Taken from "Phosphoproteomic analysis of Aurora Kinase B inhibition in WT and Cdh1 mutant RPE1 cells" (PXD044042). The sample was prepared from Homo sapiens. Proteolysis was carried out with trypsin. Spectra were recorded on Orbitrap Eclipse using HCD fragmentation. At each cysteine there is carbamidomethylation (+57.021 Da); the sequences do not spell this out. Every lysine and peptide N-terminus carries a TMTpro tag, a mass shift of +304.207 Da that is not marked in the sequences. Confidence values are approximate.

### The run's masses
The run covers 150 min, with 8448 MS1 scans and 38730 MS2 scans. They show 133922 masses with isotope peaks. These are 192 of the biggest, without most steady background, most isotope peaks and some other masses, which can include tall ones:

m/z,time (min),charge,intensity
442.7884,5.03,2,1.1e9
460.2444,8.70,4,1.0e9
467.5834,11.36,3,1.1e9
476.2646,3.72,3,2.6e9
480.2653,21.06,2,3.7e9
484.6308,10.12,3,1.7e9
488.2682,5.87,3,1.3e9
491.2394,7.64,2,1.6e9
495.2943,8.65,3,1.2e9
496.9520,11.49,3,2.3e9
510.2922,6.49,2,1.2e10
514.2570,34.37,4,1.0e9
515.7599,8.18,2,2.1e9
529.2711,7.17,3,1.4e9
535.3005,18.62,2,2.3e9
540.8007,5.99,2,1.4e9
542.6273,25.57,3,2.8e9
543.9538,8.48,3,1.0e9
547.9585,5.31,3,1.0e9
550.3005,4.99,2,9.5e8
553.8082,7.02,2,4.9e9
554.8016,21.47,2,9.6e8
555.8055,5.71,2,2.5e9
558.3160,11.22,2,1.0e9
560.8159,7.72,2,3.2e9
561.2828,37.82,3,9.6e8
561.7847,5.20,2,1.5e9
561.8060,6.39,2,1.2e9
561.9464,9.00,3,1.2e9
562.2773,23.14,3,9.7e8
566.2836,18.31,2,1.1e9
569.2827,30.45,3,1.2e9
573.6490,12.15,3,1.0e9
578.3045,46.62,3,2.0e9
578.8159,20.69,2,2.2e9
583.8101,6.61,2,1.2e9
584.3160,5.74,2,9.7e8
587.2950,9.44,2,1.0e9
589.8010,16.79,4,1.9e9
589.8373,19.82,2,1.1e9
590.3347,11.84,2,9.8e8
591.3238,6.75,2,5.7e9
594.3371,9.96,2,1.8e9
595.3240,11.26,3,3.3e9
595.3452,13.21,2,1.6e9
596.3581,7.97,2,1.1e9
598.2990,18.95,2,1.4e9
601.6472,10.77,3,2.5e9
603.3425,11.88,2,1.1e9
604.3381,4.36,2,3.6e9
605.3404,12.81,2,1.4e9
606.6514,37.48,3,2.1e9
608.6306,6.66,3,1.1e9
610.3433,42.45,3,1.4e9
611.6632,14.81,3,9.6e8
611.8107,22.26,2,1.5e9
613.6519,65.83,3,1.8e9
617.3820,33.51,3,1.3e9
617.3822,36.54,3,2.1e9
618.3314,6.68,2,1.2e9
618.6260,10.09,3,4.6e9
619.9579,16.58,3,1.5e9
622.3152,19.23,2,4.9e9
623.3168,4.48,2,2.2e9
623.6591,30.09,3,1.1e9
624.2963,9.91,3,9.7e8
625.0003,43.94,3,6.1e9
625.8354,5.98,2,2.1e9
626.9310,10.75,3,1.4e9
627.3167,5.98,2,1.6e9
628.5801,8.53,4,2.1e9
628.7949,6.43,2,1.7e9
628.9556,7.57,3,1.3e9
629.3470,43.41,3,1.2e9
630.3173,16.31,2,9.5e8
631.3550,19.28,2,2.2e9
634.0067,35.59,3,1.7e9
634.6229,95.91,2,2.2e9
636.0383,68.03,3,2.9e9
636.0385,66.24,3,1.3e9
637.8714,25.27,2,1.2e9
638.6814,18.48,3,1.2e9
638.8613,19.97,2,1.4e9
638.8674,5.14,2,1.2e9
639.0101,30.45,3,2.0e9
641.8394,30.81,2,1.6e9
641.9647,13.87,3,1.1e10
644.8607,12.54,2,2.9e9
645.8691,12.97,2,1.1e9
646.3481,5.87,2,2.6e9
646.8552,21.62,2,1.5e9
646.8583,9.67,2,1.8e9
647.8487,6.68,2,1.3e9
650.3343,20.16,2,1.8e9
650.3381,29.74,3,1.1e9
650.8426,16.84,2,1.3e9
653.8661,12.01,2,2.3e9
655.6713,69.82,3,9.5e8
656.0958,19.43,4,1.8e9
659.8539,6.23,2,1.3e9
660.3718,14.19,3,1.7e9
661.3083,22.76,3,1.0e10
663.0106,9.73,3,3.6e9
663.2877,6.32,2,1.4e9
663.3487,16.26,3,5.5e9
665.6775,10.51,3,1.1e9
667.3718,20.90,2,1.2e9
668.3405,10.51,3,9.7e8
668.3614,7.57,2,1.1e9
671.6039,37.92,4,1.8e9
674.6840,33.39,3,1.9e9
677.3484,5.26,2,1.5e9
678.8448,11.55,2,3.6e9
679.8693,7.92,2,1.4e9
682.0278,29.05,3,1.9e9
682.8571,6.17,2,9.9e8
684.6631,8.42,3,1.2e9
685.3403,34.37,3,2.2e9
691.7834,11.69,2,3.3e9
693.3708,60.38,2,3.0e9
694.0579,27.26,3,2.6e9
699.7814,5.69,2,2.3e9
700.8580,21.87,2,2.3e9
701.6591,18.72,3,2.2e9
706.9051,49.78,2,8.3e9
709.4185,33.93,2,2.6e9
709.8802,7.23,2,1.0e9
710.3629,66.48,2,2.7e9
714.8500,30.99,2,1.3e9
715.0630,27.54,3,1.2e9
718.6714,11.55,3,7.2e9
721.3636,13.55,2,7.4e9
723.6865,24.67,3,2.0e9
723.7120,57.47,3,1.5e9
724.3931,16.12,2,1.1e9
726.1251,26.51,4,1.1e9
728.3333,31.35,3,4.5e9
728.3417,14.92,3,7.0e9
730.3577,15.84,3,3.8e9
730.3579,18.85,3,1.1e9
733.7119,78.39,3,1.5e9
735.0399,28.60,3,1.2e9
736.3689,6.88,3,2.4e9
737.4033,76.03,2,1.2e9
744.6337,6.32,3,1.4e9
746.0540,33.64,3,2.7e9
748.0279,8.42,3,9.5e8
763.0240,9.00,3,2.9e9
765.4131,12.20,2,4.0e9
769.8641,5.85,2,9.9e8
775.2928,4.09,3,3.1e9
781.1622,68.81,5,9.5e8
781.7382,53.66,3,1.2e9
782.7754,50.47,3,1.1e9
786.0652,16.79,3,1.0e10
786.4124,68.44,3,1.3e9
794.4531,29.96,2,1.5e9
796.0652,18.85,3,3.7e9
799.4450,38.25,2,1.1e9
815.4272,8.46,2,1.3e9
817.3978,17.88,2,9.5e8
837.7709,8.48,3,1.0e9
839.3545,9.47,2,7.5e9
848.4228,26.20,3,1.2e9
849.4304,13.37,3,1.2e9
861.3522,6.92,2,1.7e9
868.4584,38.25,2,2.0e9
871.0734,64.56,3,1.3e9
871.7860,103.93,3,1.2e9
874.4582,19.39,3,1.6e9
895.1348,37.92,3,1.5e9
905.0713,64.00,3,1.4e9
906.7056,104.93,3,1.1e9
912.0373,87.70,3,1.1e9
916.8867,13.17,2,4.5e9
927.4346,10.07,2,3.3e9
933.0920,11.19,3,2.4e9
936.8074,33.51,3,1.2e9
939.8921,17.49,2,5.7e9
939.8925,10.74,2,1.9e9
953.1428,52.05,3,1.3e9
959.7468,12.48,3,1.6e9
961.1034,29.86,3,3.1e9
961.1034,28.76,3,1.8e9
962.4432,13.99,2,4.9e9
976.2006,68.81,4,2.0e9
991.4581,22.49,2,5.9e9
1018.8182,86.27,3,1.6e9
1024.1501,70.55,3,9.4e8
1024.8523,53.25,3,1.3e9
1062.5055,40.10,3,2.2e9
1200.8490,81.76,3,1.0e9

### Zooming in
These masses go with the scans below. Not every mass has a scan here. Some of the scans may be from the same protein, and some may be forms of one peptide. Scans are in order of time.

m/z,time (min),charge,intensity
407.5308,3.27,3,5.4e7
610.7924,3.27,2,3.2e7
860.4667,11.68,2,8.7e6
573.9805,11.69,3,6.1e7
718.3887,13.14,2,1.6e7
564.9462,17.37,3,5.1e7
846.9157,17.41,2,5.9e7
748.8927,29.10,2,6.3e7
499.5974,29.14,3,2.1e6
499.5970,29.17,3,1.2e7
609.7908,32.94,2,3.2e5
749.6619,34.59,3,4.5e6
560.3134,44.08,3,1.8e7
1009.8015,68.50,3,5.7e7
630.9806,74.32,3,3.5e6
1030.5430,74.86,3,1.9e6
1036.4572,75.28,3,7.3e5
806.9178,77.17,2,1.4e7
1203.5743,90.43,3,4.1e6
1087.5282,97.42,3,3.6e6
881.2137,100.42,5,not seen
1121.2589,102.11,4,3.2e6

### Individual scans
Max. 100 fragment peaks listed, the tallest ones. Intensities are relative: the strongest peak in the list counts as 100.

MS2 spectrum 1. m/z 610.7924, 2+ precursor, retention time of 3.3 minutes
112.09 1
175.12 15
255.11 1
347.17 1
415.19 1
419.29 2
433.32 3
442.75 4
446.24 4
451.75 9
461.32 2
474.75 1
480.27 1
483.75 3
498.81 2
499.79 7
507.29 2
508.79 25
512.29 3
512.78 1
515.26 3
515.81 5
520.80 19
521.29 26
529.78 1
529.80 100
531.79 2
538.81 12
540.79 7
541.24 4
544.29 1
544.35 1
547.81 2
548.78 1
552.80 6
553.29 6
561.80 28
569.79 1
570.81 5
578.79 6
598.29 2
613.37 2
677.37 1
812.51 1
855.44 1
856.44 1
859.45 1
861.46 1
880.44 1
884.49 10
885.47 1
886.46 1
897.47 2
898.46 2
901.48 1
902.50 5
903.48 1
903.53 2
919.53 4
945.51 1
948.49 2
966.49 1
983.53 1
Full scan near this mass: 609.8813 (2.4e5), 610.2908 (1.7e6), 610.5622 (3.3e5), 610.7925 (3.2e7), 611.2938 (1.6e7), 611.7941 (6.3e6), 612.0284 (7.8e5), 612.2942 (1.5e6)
Ranking:
  RM(+15.99)S(+79.97)VGDR, probability 99%
Protein: Tensin-1 (TNS1, Q9HBL0)
Marked peaks: 561.80 (precursor-H3PO4++), 175.12 (y(1)), 578.79 (precursor-CH4SO++), 446.24 (y(4)), 515.26 (y(5)-H3PO4), 433.32 (a(1)), 461.32 (b(1)), 948.49 (b(6)-H3PO4), 347.17 (y(3)), 112.09 (immonium R-NH3), 474.75 (b(6)-H3PO4++), 677.37 (b(3)-H3PO4), 544.35 (b(2)-CH4SO)

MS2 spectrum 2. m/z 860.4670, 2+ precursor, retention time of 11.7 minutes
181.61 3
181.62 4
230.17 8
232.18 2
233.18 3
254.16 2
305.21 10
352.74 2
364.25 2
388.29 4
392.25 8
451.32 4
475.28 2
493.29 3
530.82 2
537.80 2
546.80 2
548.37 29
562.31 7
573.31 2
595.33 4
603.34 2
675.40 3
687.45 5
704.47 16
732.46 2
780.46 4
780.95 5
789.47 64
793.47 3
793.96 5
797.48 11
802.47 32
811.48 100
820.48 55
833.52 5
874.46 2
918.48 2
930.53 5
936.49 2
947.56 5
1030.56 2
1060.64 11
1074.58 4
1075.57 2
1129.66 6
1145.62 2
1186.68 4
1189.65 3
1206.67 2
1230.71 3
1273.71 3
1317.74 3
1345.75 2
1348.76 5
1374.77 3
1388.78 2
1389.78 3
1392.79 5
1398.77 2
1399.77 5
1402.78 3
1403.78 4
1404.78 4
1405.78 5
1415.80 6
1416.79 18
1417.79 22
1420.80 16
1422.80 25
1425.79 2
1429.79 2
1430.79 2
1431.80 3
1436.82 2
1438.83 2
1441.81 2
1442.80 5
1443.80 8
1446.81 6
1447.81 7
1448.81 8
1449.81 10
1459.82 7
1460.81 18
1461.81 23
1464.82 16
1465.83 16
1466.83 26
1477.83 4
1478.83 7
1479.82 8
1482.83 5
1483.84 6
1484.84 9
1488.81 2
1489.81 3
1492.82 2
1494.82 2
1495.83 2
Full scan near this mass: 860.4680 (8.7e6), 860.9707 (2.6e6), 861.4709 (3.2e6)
Ranking:
  STS(+79.97)LNERPK, probability 98%
Protein: Tuberin (TSC2, P49815)
Marked peaks: 811.48 (precursor-H3PO4++), 548.37 (y(2)), 704.47 (y(3)), 1060.64 (y(6)), 305.21 (cleaved tag), 392.25 (b(1)), 562.31 (b(3)-H3PO4), 1129.66 (y(7)-H3PO4), 687.45 (y(3)-NH3), 947.56 (y(5)), 930.53 (y(5)-NH3), 833.52 (y(4)), 451.32 (y(1)), 1074.58 (b(7)-H3PO4), 493.29 (b(2)), 1230.71 (y(8)-H3PO4), 675.40 (b(4)-H3PO4), 530.82 (y(6)++), 364.25 (a(1)), 537.80 (b(7)-H3PO4++), 918.48 (b(6)-H3PO4), 475.28 (b(2)-H2O)

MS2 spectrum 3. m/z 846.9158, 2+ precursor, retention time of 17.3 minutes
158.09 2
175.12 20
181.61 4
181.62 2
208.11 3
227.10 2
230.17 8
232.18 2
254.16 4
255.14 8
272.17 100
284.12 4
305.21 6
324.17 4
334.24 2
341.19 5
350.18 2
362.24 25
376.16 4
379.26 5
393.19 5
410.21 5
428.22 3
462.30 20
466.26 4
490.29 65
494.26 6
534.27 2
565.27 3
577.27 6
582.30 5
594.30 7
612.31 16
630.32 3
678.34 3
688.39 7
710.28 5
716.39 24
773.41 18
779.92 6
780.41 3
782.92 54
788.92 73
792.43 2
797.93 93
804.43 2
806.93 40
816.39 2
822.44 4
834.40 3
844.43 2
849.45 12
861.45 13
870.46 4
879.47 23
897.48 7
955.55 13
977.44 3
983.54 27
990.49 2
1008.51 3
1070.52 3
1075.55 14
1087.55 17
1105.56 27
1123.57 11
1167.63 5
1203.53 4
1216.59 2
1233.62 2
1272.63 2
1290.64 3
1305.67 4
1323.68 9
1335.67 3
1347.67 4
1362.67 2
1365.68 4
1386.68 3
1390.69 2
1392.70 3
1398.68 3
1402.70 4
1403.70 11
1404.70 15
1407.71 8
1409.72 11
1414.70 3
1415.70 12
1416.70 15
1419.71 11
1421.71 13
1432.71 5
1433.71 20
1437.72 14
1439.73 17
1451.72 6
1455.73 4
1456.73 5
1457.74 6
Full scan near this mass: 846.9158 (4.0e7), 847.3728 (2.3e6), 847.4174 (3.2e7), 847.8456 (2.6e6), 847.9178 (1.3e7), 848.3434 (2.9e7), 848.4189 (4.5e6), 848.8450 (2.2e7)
Ranking:
  GQPEGPLPSSS(+79.97)PR, probability 98%
Protein: Tuberin (TSC2, P49815)
Marked peaks: 272.17 (y(2)), 797.93 (precursor-H3PO4++), 490.29 (b(2)), 1105.56 (y(11)-H3PO4), 983.54 (b(7)), 362.24 (b(1)), 716.39 (b(4)), 879.47 (y(9)-H3PO4), 462.30 (a(2)), 175.12 (y(1)), 773.41 (b(5)), 612.31 (y(6)-H3PO4), 955.55 (a(7)), 1323.68 (b(11)-H3PO4), 255.14 (y(2)-NH3), 688.39 (a(4)), 305.21 (cleaved tag), 494.26 (int(PEGPL)), 341.19 (y(3)-H3PO4), 710.28 (y(6)), 1167.63 (b(9)), 822.44 (y(8)-H3PO4), 870.46 (b(6)), 284.12 (int(PEG)), 1203.53 (y(11)), 254.16 (y(2)-H2O), 977.44 (y(9)), 1008.51 (y(10)-H3PO4), 428.22 (y(4)-H3PO4), 1233.62 (y(12)-H3PO4), 158.09 (y(1)-NH3), 227.10 (int(PE)), 334.24 (a(1))

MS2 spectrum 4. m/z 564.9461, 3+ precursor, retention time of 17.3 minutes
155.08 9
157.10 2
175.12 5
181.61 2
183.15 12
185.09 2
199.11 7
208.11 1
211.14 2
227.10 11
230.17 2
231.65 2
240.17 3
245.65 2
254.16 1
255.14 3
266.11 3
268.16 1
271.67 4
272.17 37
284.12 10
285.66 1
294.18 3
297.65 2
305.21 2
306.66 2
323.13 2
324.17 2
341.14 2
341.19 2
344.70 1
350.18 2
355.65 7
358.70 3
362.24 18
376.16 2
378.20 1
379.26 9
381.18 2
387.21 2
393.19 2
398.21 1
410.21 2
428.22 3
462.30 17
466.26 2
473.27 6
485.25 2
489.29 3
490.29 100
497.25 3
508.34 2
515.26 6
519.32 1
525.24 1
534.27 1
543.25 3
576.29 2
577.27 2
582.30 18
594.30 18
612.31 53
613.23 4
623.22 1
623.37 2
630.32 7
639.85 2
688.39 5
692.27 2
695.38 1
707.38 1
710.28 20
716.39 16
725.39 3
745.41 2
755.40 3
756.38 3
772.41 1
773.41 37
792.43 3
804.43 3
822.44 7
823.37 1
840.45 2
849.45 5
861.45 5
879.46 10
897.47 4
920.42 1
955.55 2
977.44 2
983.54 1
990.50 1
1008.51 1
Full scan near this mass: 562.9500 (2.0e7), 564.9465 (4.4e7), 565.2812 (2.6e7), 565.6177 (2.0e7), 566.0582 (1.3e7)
The same neutral mass as scan 3, in a different charge state and at about the same time. Recurring here: scan 3's b(2), b(4), b(5), b(7), y(1), y(2), y(6) and y(9).
Ranking:
  GQPEGPLPSSS(+79.97)PR, probability 95%
Protein: Tuberin (TSC2, P49815)
Marked peaks: 490.29 (b(2)), 612.31 (y(6)-H3PO4), 773.41 (b(5)), 272.17 (y(2)), 710.28 (y(6)), 362.24 (b(1)), 462.30 (a(2)), 716.39 (b(4)), 183.15 (int(PL-CO)), 227.10 (int(PE)), 284.12 (int(PEG)), 879.46 (y(9)-H3PO4), 155.08 (int(GP)), 199.11 (int(PE-CO)), 355.65 (y(6)++), 822.44 (y(8)-H3PO4), 515.26 (y(5)-H3PO4), 473.27 (b(2)-NH3), 175.12 (y(1)), 688.39 (a(4)), 613.23 (y(5)), 755.40 (b(5)-H2O), 725.39 (y(7)-H3PO4), 266.11 (int(PEG-H2O)), 428.22 (y(4)-H3PO4), 255.14 (y(2)-NH3), 756.38 (b(5)-NH3), 211.14 (int(PL)), 977.44 (y(9)), 305.21 (cleaved tag), 341.19 (y(3)-H3PO4), 306.66 (y(6)-H3PO4++), 157.10 (int(PS-CO)), 692.27 (y(6)-H2O), 381.18 (int(PEGP)), 745.41 (a(5)), 185.09 (int(PS)), 955.55 (a(7)), 920.42 (y(8)), 268.16 (int(GPL)), 1008.51 (y(10)-H3PO4), 254.16 (y(2)-H2O), 983.54 (b(7)), 823.37 (y(7))

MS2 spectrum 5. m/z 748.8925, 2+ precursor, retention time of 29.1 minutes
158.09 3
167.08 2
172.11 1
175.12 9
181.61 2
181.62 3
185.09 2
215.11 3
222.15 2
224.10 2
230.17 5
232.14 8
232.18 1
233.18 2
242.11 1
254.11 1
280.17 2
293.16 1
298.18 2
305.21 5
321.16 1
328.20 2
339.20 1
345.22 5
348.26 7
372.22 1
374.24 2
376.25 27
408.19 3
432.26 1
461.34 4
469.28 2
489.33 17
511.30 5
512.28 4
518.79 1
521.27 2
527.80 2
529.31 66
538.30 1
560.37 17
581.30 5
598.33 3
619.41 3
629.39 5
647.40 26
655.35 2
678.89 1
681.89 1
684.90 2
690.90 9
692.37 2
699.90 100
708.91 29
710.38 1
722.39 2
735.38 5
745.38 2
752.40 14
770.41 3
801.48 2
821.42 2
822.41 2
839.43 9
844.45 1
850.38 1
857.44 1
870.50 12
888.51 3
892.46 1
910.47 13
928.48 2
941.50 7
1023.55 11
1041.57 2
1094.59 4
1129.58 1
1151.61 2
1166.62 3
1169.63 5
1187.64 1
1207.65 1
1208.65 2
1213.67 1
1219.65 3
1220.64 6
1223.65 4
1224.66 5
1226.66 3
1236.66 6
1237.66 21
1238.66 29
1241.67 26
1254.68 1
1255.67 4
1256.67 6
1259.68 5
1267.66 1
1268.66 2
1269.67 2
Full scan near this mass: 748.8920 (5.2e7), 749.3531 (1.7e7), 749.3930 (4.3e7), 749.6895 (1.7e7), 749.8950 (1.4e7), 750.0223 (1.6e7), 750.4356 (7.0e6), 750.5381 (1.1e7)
Ranking:
  AIASPGS(+79.97)PSLGR, probability 99%
Protein: Tensin-1 (TNS1, Q9HBL0)
Marked peaks: 699.90 (precursor-H3PO4++), 529.31 (y(5)), 376.25 (b(1)), 647.40 (b(4)), 560.37 (b(3)), 489.33 (b(2)), 752.40 (y(8)-H3PO4), 910.47 (y(10)-H3PO4), 870.50 (b(7)-H3PO4), 1023.55 (y(11)-H3PO4), 175.12 (y(1)), 839.43 (y(9)-H3PO4), 232.14 (y(2)), 348.26 (a(1)), 345.22 (y(3)), 305.21 (cleaved tag), 629.39 (b(4)-H2O), 511.30 (y(5)-H2O), 461.34 (a(2)), 512.28 (y(5)-NH3), 215.11 (y(2)-NH3), 619.41 (a(4)), 158.09 (y(1)-NH3), 598.33 (y(6)-H3PO4), 328.20 (y(3)-NH3), 224.10 (int(SPG-H2O)), 167.08 (int(SP-H2O)), 801.48 (b(6)), 655.35 (y(7)-H3PO4), 185.09 (int(SP)), 280.17 (int(PSL-H2O)), 298.18 (int(PSL)), 432.26 (y(4)), 850.38 (y(8)), 242.11 (int(SPG))

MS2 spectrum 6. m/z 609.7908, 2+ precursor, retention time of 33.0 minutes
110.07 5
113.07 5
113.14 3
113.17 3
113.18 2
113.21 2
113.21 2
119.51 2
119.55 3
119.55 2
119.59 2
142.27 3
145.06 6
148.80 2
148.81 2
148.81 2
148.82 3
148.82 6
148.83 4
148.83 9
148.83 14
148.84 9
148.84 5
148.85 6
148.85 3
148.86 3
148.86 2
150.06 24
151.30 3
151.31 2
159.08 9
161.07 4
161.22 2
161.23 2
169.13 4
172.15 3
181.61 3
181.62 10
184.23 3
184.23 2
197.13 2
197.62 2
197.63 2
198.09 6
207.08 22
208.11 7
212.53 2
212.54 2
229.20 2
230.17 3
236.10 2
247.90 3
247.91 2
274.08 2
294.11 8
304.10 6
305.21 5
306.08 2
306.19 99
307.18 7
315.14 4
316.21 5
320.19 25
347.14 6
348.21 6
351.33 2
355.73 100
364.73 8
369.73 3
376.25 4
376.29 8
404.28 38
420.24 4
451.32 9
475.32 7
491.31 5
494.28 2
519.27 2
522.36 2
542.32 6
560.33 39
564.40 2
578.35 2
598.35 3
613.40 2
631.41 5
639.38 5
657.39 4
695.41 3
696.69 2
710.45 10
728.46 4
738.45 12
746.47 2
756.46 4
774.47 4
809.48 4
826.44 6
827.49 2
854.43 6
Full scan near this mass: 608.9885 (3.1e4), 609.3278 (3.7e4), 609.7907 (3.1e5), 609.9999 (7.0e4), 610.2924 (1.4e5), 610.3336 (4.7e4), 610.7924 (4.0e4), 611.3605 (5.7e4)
Ranking:
  VSS(+79.97)PVASGM, probability 85%
  VSSPVAS(+79.97)GM, probability 10%
Too few site-determining ions to place the modification firmly.
Protein: Tensin-1 (TNS1, Q9HBL0)
Marked peaks, assuming the first: 560.33 (b(3)-H3PO4), 404.28 (b(1)), 150.06 (y(1)), 207.08 (y(2)), 294.11 (y(3)), 376.29 (a(1)), 347.14 (y(4)-H2O), 854.43 (b(5)), 826.44 (a(5)), 491.31 (b(2)), 305.21 (cleaved tag), 756.46 (b(5)-H3PO4), 657.39 (b(4)-H3PO4), 827.49 (b(6)-H3PO4)

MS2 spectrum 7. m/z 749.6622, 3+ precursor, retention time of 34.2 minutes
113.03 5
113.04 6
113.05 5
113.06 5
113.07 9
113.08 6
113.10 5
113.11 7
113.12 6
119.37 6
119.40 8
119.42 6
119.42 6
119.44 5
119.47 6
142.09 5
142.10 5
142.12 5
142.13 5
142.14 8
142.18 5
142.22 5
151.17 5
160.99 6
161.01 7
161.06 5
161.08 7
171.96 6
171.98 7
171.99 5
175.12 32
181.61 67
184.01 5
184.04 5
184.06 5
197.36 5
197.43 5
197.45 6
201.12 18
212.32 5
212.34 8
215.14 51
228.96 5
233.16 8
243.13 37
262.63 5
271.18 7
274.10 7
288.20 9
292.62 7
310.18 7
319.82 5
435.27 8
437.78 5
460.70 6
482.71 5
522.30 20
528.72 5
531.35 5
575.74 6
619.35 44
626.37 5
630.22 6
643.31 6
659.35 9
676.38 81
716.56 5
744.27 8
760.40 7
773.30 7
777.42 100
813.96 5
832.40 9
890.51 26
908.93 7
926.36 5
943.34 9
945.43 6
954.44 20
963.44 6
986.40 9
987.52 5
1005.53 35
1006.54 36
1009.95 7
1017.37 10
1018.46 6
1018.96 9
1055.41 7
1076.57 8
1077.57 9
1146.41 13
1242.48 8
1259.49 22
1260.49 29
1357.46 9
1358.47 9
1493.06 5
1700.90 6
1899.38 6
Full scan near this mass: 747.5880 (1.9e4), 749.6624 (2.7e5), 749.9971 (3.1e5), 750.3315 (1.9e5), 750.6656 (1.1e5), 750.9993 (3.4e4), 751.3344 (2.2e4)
Ranking: no peptide assigned

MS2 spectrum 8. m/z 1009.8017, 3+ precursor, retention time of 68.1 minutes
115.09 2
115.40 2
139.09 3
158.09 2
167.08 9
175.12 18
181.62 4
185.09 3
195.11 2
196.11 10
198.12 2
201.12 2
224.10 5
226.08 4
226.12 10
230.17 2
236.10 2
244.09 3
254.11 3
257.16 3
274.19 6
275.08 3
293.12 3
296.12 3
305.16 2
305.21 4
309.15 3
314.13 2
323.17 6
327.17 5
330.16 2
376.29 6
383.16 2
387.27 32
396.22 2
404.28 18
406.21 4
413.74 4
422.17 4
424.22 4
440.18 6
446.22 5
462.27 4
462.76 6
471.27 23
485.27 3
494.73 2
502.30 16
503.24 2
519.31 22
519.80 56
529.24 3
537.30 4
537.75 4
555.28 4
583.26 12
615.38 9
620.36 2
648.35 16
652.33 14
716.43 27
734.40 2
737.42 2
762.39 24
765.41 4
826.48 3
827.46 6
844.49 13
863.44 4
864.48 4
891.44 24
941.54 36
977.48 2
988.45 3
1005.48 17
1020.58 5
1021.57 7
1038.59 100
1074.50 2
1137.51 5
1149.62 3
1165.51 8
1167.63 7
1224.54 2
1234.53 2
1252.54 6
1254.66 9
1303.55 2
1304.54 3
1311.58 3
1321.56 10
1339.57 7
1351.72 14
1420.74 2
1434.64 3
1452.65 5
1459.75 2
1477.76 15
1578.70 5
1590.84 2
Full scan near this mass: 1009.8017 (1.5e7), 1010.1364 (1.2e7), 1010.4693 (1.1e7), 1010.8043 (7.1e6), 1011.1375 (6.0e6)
Ranking:
  VDENENCSSLGS(+79.97)PSEPPQTLDLVR, probability 99%
Protein: Regulation of nuclear pre-mRNA domain-containing protein 1A (RPRD1A, Q96P16)
Marked peaks: 1038.59 (y(9)), 519.80 (y(9)++), 941.54 (y(8)), 387.27 (y(3)), 716.43 (y(6)), 762.39 (b(4)), 891.44 (b(5)), 471.27 (y(8)++), 519.31 (b(2)), 175.12 (y(1)), 404.28 (b(1)), 1005.48 (b(6)), 648.35 (b(3)), 502.30 (y(4)), 1477.76 (y(14)-H3PO4), 652.33 (int(PPQTLD)), 1351.72 (y(12)), 844.49 (y(7)), 1321.56 (b(9)-H2O), 226.12 (int(PQ)), 615.38 (y(5)), 1254.66 (y(11)), 167.08 (int(PS-H2O)), 1165.51 (b(7)), 1167.63 (y(10)), 1339.57 (b(9)), 1021.57 (y(9)-NH3), 827.46 (y(7)-NH3), 1252.54 (b(8)), 376.29 (a(1)), 274.19 (y(2)), 323.17 (int(PPQ)), 462.76 (y(8)-NH3++), 1137.51 (a(7)), 1020.58 (y(9)-H2O), 1452.65 (b(10)), 1578.70 (b(12)-H3PO4), 327.17 (int(PQT)), 863.44 (a(5)), 462.27 (y(8)-H2O++), 424.22 (int(PPQT)), 555.28 (int(PQTLD)), 413.74 (y(7)-H2O++), 537.30 (int(PPQTL)), 305.21 (cleaved tag), 226.08 (int(EN-H2O)), 1434.64 (b(10)-H2O), 1149.62 (y(10)-H2O), 296.12 (int(PSE-H2O)), 244.09 (int(EN)), 185.09 (int(PS)), 257.16 (y(2)-NH3), 275.08 (int(NC)), 309.15 (int(PQT-H2O)), 1311.58 (a(9)), 826.48 (y(7)-H2O), 988.45 (b(6)-NH3), 485.27 (y(4)-NH3), 314.13 (int(PSE)), 1234.53 (b(8)-H2O), 198.12 (int(PQ-CO)), 158.09 (y(1)-NH3), 1224.54 (a(8)), 734.40 (a(4)), 977.48 (a(6)), 1303.55 (y(23)-H2O++), 1590.84 (y(15)-H3PO4), 620.36 (a(3)), 201.12 (int(SL)), 1420.74 (y(13)-H3PO4), 195.11 (int(PP)), 330.16 (int(TLD))

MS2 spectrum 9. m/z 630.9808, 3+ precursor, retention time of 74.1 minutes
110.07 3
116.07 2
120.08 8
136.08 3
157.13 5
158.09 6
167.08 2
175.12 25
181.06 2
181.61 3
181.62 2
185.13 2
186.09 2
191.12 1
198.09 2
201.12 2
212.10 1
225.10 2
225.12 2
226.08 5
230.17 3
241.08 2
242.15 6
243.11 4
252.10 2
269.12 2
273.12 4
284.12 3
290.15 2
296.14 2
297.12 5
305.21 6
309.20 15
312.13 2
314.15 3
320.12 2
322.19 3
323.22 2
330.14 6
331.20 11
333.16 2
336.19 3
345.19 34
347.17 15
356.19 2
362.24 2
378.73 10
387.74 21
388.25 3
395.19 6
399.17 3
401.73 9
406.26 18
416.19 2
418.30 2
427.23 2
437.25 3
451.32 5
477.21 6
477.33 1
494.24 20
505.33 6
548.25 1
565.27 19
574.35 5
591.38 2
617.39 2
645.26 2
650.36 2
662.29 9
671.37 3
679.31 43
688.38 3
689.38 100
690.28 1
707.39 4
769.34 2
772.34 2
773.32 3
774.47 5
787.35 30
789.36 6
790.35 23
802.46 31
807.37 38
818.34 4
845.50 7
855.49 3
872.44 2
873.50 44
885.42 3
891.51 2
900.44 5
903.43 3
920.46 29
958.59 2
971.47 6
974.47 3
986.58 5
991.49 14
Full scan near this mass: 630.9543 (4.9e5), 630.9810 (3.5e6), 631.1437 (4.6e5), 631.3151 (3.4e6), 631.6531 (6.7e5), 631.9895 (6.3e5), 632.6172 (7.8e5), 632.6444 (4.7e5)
Ranking:
  TVS(+79.97)DLALQNAFGDR, probability 99%
Protein: Prickle-like protein 2 (PRICKLE2, Q7Z3G6)
Marked peaks: 689.38 (b(4)-H3PO4), 873.50 (b(6)-H3PO4), 679.31 (y(6)), 807.37 (y(7)), 802.46 (b(5)-H3PO4), 787.35 (b(4)), 920.46 (y(8)), 175.12 (y(1)), 790.35 (y(7)-NH3), 494.24 (y(4)), 565.27 (y(5)), 406.26 (b(1)), 347.17 (y(3)), 991.49 (y(9)), 662.29 (y(6)-NH3), 120.08 (immonium F), 242.15 (int(LQ)), 395.19 (y(7)-H2O++), 330.14 (y(3)-NH3), 477.21 (y(4)-NH3), 505.33 (b(2)), 789.36 (y(7)-H2O), 971.47 (b(6)), 305.21 (cleaved tag), 158.09 (y(1)-NH3), 900.44 (b(5)), 157.13 (int(LA-CO)), 986.58 (b(7)-H3PO4), 574.35 (b(3)-H3PO4), 273.12 (y(2)-NH3), 243.11 (int(QN)), 314.15 (int(QNA)), 903.43 (y(8)-NH3), 974.47 (y(9)-NH3), 186.09 (int(NA)), 185.13 (int(LA)), 427.23 (int(ALQN)), 320.12 (int(FGD)), 356.19 (int(LQN)), 333.16 (int(NAF)), 872.44 (a(5)), 769.34 (b(4)-H2O), 290.15 (y(2)), 477.33 (a(2)), 548.25 (y(5)-NH3)

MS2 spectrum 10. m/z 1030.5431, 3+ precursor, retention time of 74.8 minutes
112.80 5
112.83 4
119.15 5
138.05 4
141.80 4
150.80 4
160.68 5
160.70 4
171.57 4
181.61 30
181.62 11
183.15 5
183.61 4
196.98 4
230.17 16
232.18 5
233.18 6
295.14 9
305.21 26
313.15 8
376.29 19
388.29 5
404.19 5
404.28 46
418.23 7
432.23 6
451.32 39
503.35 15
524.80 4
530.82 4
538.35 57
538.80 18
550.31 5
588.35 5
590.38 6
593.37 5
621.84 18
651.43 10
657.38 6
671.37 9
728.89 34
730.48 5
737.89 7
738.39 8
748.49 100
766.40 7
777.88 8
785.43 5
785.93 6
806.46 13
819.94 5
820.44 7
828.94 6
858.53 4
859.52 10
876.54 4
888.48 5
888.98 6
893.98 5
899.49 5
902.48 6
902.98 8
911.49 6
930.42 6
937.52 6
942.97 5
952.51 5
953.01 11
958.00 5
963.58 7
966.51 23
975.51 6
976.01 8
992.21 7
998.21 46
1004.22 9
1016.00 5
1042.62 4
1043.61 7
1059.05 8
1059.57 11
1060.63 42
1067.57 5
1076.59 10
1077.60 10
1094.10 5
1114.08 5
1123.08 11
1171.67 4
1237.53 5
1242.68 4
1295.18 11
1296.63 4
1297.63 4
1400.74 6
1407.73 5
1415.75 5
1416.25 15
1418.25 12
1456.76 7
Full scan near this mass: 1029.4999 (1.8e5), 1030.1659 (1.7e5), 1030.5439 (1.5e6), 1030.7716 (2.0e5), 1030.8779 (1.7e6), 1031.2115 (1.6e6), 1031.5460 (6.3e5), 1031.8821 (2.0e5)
Ranking:
  VVSSEGGRPS(+79.97)VDLSFQPSQPLSK, probability 99%
Protein: Tuberin (TSC2, P49815)
Marked peaks: 748.49 (y(4)), 538.35 (y(2)), 404.28 (b(1)), 1060.63 (y(7)), 451.32 (y(1)), 728.89 (b(12)-H3PO4++), 305.21 (cleaved tag), 966.51 (b(16)-H3PO4++), 376.29 (a(1)), 538.80 (b(8)++), 621.84 (b(10)-H3PO4++), 503.35 (b(2)), 806.46 (b(5)), 1059.57 (b(8)-NH3), 859.52 (y(5)-NH3), 1077.60 (b(8) 13C), 1076.59 (b(8)), 651.43 (y(3)), 295.14 (int(QPS-H2O)), 671.37 (b(11)-H3PO4++), 313.15 (int(QPS)), 777.88 (b(12)++), 963.58 (y(6)), 1456.76 (b(12)-H3PO4), 1043.61 (y(7)-NH3), 590.38 (b(3)), 828.94 (b(14)-H3PO4++), 785.93 (b(13)-H3PO4++ 13C), 902.48 (b(7)-H2O), 1114.08 (y(17)++), 730.48 (y(4)-H2O), 785.43 (b(13)-H3PO4++), 876.54 (y(5)), 1042.62 (y(7)-H2O), 1242.68 (b(10)-H3PO4), 530.82 (y(7)++), 858.53 (y(5)-H2O)

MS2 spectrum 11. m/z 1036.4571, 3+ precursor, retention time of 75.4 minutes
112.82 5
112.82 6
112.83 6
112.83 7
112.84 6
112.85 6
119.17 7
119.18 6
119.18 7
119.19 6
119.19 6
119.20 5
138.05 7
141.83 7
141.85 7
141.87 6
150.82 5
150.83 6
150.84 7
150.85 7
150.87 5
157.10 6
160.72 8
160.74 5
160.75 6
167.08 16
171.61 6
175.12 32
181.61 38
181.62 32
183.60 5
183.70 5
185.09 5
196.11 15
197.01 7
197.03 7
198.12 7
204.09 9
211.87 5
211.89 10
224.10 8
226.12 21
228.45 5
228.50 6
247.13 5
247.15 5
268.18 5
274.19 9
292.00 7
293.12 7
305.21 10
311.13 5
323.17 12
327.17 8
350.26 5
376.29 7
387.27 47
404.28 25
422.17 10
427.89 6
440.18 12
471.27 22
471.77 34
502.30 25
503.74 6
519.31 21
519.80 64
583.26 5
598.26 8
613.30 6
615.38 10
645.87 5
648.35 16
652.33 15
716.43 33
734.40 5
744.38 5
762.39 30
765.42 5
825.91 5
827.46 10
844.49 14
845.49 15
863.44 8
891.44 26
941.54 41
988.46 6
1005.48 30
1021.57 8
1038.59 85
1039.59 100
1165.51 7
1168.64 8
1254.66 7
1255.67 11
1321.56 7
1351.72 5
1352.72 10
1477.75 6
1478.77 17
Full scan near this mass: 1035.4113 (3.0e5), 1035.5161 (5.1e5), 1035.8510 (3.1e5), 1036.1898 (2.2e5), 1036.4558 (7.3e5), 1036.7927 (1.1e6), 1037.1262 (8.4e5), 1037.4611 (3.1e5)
Compared with scan 8, this peptide measures about 79.97 Da heavier. The peaks in common include scan 8's y(6), y(7), y(8), y(8)++, y(9), y(9)++, y(11) and y(12).
Ranking:
  VDENENCSS(+79.97)LGS(+79.97)PSEPPQTLDLVR, probability 55%
  VDENENCS(+79.97)SLGS(+79.97)PSEPPQTLDLVR, probability 45%
Too few site-determining ions to place the modification firmly.
Protein: Regulation of nuclear pre-mRNA domain-containing protein 1A (RPRD1A, Q96P16)
Marked peaks, assuming the first: 1039.59 (y(9) 13C), 1038.59 (y(9)), 519.80 (y(9)++), 387.27 (y(3)), 941.54 (y(8)), 716.43 (y(6)), 175.12 (y(1)), 1005.48 (b(6)), 762.39 (b(4)), 891.44 (b(5)), 502.30 (y(4)), 404.28 (b(1)), 471.27 (y(8)++), 519.31 (b(2)), 226.12 (int(PQ)), 648.35 (b(3)), 167.08 (int(PS-H2O)), 652.33 (int(PPQTLD)), 844.49 (y(7)), 323.17 (int(PPQ)), 827.46 (y(7)-NH3), 305.21 (cleaved tag), 615.38 (y(5)), 274.19 (y(2)), 1021.57 (y(9)-NH3), 863.44 (a(5)), 327.17 (int(PQT)), 1165.51 (b(7)), 376.29 (a(1)), 1254.66 (y(11)), 198.12 (int(PQ-CO)), 1321.56 (b(9)-H3PO4), 157.10 (int(PS-CO)), 1477.75 (y(14)-H3PO4), 1351.72 (y(12)), 744.38 (b(4)-H2O), 734.40 (a(4)), 185.09 (int(PS))

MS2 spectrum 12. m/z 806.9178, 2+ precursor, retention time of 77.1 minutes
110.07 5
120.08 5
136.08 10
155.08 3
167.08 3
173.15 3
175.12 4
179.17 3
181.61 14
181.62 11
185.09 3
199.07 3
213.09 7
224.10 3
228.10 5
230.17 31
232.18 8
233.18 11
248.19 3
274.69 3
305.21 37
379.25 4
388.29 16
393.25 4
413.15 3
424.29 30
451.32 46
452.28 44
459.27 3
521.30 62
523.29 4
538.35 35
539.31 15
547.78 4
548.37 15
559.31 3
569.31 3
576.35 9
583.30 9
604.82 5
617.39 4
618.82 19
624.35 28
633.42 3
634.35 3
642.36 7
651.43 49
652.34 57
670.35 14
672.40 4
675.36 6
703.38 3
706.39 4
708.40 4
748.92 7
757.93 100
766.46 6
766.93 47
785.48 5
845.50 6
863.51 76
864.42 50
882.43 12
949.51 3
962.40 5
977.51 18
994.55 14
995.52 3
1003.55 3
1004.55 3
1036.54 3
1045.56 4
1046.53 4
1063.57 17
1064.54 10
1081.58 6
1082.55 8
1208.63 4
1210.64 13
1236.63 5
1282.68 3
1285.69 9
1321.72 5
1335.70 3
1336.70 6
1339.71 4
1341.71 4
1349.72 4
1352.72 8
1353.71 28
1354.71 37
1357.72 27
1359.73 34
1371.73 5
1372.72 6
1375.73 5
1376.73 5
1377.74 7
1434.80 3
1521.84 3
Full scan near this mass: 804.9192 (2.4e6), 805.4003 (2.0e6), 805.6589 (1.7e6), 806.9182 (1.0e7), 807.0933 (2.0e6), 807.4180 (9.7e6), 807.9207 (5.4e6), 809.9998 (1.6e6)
Ranking:
  FS(+79.97)MPDLSK, probability 99%
Protein: Prickle-like protein 2 (PRICKLE2, Q7Z3G6)
Marked peaks: 757.93 (precursor-H3PO4++), 863.51 (y(5)), 521.30 (b(2)-H3PO4), 652.34 (b(3)-H3PO4), 864.42 (b(5)-H3PO4), 651.43 (y(3)), 451.32 (y(1)), 452.28 (b(1)), 305.21 (cleaved tag), 538.35 (y(2)), 424.29 (a(1)), 977.51 (b(6)-H3PO4), 1063.57 (y(7)-H3PO4), 994.55 (y(6)), 1064.54 (b(7)-H3PO4), 213.09 (int(PD)), 845.50 (y(5)-H2O), 766.46 (y(4)), 120.08 (immonium F), 962.40 (b(5)), 185.09 (int(PD-CO)), 633.42 (y(3)-H2O)

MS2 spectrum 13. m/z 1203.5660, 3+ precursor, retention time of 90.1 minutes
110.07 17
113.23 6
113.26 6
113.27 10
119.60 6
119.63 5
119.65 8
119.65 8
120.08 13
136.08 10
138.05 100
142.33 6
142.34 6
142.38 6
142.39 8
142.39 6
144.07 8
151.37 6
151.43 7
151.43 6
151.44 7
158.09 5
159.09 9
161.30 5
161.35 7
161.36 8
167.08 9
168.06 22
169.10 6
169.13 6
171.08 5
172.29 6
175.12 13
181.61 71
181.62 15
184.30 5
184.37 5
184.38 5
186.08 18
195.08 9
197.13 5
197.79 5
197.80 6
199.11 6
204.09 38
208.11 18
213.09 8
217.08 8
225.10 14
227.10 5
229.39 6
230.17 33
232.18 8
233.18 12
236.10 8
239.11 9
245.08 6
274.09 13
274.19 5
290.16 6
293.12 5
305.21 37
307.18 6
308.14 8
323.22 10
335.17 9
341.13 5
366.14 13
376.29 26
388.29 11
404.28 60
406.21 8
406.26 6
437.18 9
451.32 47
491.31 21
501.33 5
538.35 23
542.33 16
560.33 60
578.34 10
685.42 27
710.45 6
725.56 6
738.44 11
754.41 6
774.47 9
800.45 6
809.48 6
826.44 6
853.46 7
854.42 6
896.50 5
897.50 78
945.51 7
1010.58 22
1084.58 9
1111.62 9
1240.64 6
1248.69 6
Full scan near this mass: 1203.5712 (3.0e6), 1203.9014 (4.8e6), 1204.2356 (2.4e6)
Ranking:
  VSSPVAS(+79.97)GMSS(+79.97)PSGGSTVSFSHTLPDFSK, probability 30%
  VSSPVAS(+79.97)GMS(+79.97)SPSGGSTVSFSHTLPDFSK, probability 10%
  VSSPVAS(+79.97)GMSSPS(+79.97)GGSTVSFSHTLPDFSK, probability 5%
  VSSPVAS(+79.97)GMSSPSGGS(+79.97)TVSFSHTLPDFSK, probability 5%
Too few site-determining ions to place the modification firmly.
Protein: Tensin-1 (TNS1, Q9HBL0), if the peptide is right
Marked peaks, assuming the first: 897.50 (y(5)), 560.33 (b(3)-H2O), 404.28 (b(1)), 451.32 (y(1)), 305.21 (cleaved tag), 685.42 (y(3)), 376.29 (a(1)), 538.35 (y(2)), 1010.58 (y(6)), 491.31 (b(2)), 110.07 (immonium H), 120.08 (immonium F), 578.34 (b(3)), 774.47 (b(5)), 1111.62 (y(7)), 826.44 (y(12)-NH3++), 800.45 (y(4)), 1248.69 (y(8))

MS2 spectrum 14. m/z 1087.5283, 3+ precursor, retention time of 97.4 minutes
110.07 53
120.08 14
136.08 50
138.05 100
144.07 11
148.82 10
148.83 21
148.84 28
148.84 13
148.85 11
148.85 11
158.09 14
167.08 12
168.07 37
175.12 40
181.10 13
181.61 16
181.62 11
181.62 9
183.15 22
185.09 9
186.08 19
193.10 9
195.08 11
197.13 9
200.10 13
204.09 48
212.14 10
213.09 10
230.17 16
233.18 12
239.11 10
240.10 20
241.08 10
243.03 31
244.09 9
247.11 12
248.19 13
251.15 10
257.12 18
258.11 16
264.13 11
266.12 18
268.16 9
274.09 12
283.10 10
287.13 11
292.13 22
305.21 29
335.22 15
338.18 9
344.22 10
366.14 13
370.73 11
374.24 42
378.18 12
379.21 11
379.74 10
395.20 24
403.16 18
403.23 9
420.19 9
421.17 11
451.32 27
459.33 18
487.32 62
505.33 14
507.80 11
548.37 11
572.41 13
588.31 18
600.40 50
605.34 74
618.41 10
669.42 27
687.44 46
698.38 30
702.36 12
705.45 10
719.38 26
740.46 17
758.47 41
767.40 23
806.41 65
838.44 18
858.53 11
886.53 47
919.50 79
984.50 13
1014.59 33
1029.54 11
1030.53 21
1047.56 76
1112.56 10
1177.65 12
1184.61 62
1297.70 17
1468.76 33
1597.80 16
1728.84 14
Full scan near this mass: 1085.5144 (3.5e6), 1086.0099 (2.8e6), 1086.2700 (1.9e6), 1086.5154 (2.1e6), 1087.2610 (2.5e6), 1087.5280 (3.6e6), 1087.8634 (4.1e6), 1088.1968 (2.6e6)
Ranking:
  S(+79.97)LLSAQQYQEMEGNLHQLSNPIGYR, probability 99%
Protein: Prickle-like protein 2 (PRICKLE2, Q7Z3G6)
Marked peaks: 919.50 (y(8)), 1047.56 (y(9)), 605.34 (y(5)), 806.41 (y(7)), 1184.61 (y(10)), 487.32 (b(2)-H3PO4), 110.07 (immonium H), 600.40 (b(3)-H3PO4), 136.08 (immonium Y), 886.53 (b(6)-H3PO4), 687.44 (b(4)-H3PO4), 758.47 (b(5)-H3PO4), 175.12 (y(1)), 1468.76 (y(13)), 1014.59 (b(7)-H3PO4), 698.38 (b(3)), 305.21 (cleaved tag), 719.38 (y(6)), 395.20 (y(3)), 767.40 (b(4)-H2O), 292.13 (int(QY)), 1030.53 (y(9)-NH3), 240.10 (int(QE-H2O)), 266.12 (int(HQ)), 838.44 (b(5)-H2O), 588.31 (y(5)-NH3), 257.12 (int(QQ)), 403.16 (int(YQE-H2O)), 1297.70 (y(11)), 1597.80 (y(14)), 258.11 (int(QE)), 1728.84 (y(15)), 158.09 (y(1)-NH3), 984.50 (b(6)), 200.10 (int(AQ)), 702.36 (y(6)-NH3), 378.18 (y(3)-NH3), 1177.65 (b(8)-H3PO4), 264.13 (int(QY-CO)), 379.21 (int(LHQ)), 287.13 (int(SAQ)), 1029.54 (y(9)-H2O), 421.17 (int(YQE)), 1112.56 (b(7)), 251.15 (int(LH)), 420.19 (int(QQY)), 338.18 (y(2)), 268.16 (int(PIG))

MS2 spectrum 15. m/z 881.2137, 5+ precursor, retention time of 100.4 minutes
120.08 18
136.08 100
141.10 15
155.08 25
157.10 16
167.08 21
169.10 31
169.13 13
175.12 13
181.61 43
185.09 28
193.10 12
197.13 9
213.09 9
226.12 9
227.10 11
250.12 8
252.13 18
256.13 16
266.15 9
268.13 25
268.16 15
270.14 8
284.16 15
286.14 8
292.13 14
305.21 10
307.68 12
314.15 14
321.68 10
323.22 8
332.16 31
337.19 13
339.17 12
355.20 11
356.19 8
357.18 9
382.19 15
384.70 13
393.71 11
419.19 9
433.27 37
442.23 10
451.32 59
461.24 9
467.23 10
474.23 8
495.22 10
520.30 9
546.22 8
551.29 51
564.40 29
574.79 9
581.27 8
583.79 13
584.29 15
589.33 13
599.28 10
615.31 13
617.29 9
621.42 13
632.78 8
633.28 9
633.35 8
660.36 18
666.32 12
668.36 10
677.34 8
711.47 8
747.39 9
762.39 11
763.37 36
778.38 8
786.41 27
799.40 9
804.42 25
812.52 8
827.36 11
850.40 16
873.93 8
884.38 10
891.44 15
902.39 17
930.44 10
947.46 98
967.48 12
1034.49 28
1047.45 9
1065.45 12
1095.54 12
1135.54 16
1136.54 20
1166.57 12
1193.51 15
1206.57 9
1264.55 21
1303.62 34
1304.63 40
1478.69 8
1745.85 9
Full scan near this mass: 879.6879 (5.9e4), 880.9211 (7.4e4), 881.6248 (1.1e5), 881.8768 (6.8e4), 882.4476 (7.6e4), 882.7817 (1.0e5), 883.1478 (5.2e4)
Ranking:
  QSS(+79.97)ASGYQAPSTPSFPVSPAYYPGLSSPATSPSPDSAAFR, probability 85%
Protein: Tensin-1 (TNS1, Q9HBL0)
Marked peaks: 136.08 (immonium Y), 947.46 (y(9)), 551.29 (y(5)), 1304.63 (y(13) 13C), 433.27 (b(1)), 763.37 (y(7)), 1303.62 (y(13)), 332.16 (int(PSF)), 169.10 (int(AP)), 185.09 (int(PS)), 1034.49 (y(10)), 804.42 (b(6)-H3PO4), 268.13 (int(PST-H2O)), 155.08 (int(PG)), 167.08 (int(PS-H2O)), 1264.55 (b(9)), 1136.54 (y(11) 13C), 120.08 (immonium F), 660.36 (b(4)-H3PO4), 252.13 (int(PAT-H2O)), 902.39 (b(6)), 256.13 (int(APS)), 1135.54 (y(11)), 850.40 (y(8)), 157.10 (int(PS-CO)), 141.10 (int(AP-CO)), 1193.51 (b(8)), 382.19 (y(7)++), 284.16 (int(PVS)), 268.16 (int(PGL)), 292.13 (int(YQ)), 314.15 (int(PSF-H2O)), 169.13 (int(PV-CO)), 615.31 (int(PSFPVS)), 589.33 (b(3)-H3PO4), 175.12 (y(1)), 1166.57 (b(9)-H3PO4), 967.48 (b(7)-H3PO4), 1095.54 (b(8)-H3PO4), 666.32 (y(6)), 1065.45 (b(7)), 827.36 (b(5)-H2O), 355.20 (int(VSPA)), 495.22 (int(PAYY)), 305.21 (cleaved tag), 884.38 (b(6)-H2O), 442.23 (int(PGLSS)), 357.18 (int(APST)), 520.30 (b(2)), 747.39 (b(5)-H3PO4), 266.15 (int(PVS-H2O)), 617.29 (int(PSTPSF)), 1047.45 (b(7)-H2O), 419.19 (int(SPAY)), 197.13 (int(PV)), 213.09 (int(PD)), 1206.57 (y(12)), 270.14 (int(PAT)), 474.23 (y(9)++), 286.14 (int(PST))

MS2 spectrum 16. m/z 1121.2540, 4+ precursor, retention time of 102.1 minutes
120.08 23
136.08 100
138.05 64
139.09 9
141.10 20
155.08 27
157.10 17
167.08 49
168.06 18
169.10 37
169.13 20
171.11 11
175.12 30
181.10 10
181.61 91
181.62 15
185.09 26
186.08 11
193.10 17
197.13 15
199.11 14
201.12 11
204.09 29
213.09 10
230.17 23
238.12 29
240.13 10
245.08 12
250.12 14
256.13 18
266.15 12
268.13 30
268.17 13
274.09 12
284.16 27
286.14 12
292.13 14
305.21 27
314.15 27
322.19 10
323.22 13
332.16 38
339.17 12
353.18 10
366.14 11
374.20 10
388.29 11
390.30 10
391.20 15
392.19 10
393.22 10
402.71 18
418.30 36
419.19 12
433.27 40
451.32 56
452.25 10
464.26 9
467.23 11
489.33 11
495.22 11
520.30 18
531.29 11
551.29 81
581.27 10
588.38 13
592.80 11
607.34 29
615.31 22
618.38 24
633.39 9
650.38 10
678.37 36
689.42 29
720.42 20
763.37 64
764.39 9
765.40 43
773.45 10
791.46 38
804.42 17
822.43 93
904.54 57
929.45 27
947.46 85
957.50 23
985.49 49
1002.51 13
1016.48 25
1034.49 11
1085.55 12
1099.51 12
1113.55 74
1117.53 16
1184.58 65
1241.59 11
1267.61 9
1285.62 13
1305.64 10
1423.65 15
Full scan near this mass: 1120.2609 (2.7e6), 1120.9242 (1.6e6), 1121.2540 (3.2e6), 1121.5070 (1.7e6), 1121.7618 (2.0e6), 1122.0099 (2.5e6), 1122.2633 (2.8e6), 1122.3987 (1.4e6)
Ranking:
  QSSASGYQAPSTPSFPVSPAYYPGLSS(+79.97)PATS(+79.97)PSPDSAAFR, probability 20%
  QSSASGYQAPSTPSFPVS(+79.97)PAYYPGLSSPATS(+79.97)PSPDSAAFR, probability 15%
  QSSASGYQAPST(+79.97)PSFPVSPAYYPGLSSPATS(+79.97)PSPDSAAFR, probability 15%
  QSSASGYQAPSTPSFPVSPAYYPGLS(+79.97)SPATS(+79.97)PSPDSAAFR, probability 5%
Too few site-determining ions to place the modification firmly.
Protein: Tensin-1 (TNS1, Q9HBL0), if the peptide is right
Marked peaks, assuming the first: 136.08 (immonium Y), 822.43 (b(6)), 947.46 (y(9)), 551.29 (y(5)), 1113.55 (b(8)), 1184.58 (b(9)), 763.37 (y(7)), 985.49 (b(7)), 765.40 (b(5)), 433.27 (b(1)), 332.16 (int(PSF)), 678.37 (b(4)), 268.13 (int(PST-H2O)), 175.12 (y(1)), 238.12 (int(APS-H2O)), 607.34 (b(3)), 929.45 (y(9)-H2O), 305.21 (cleaved tag), 284.16 (int(PVS)), 314.15 (int(PSF-H2O)), 1016.48 (y(10)-H3PO4), 957.50 (a(7)), 120.08 (immonium F), 615.31 (int(PSFPVS)), 256.13 (int(APS)), 520.30 (b(2)), 804.42 (b(6)-H2O), 1117.53 (y(11)-H3PO4), 1285.62 (y(13)-H3PO4), 268.17 (int(PGL)), 286.14 (int(PST)), 1085.55 (a(8)), 266.15 (int(PVS-H2O)), 419.19 (int(SPAY)), 495.22 (int(PAYY)), 322.19 (y(2)), 650.38 (a(4)), 393.22 (y(3)), 452.25 (int(PVSPA)), 464.26 (y(4))

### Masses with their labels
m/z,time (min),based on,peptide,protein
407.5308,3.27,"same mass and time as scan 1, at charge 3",RM(+15.99)S(+79.97)VGDR,TNS1
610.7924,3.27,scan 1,RM(+15.99)S(+79.97)VGDR,TNS1
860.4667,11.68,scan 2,STS(+79.97)LNERPK,TSC2
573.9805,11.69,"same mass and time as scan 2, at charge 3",STS(+79.97)LNERPK,TSC2
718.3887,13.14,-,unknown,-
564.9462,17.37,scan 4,GQPEGPLPSSS(+79.97)PR,TSC2
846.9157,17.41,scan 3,GQPEGPLPSSS(+79.97)PR,TSC2
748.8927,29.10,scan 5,AIASPGS(+79.97)PSLGR,TNS1
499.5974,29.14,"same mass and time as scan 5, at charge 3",AIASPGS(+79.97)PSLGR,TNS1
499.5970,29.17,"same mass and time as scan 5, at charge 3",AIASPGS(+79.97)PSLGR,TNS1
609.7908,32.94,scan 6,VSS(+79.97)PVASGM (site uncertain),TNS1
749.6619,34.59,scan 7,unknown,-
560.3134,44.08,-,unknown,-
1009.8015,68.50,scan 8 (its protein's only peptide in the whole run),VDENENCSSLGS(+79.97)PSEPPQTLDLVR,RPRD1A (rests on one peptide)
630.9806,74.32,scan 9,TVS(+79.97)DLALQNAFGDR,PRICKLE2
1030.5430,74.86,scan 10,VVSSEGGRPS(+79.97)VDLSFQPSQPLSK,TSC2
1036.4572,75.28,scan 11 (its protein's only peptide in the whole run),VDENENCSS(+79.97)LGS(+79.97)PSEPPQTLDLVR (site uncertain),RPRD1A (rests on one peptide)
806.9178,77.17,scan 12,FS(+79.97)MPDLSK,PRICKLE2
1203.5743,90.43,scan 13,VSSPVAS(+79.97)GMSS(+79.97)PSGGSTVSFSHTLPDFSK (only a guess),"TNS1, if the peptide is right"
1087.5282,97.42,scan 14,S(+79.97)LLSAQQYQEMEGNLHQLSNPIGYR,PRICKLE2
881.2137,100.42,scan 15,QSS(+79.97)ASGYQAPSTPSFPVSPAYYPGLSSPATSPSPDSAAFR,TNS1
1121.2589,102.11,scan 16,QSSASGYQAPSTPSFPVSPAYYPGLSS(+79.97)PATS(+79.97)PSPDSAAFR (only a guess),"TNS1, if the peptide is right"

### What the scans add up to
- Scans 1, 5, 6 and 15: 4 peptides of Tensin-1 (TNS1, Q9HBL0). These scans cover residues 1395-1406, 1443-1482, 1495-1501 and 1515-1523 of its 1839 residues. Scans 13 and 16 may belong here too.
- Scans 2, 3, 4 and 10: 3 peptides of Tuberin (TSC2, P49815). These scans cover residues 937-945, 1362-1384 and 1439-1451 of its 1807 residues.
- Scans 9, 12 and 14: 3 peptides of Prickle-like protein 2 (PRICKLE2, Q7Z3G6). These scans cover residues 570-577, 607-631 and 751-764 of its 844 residues.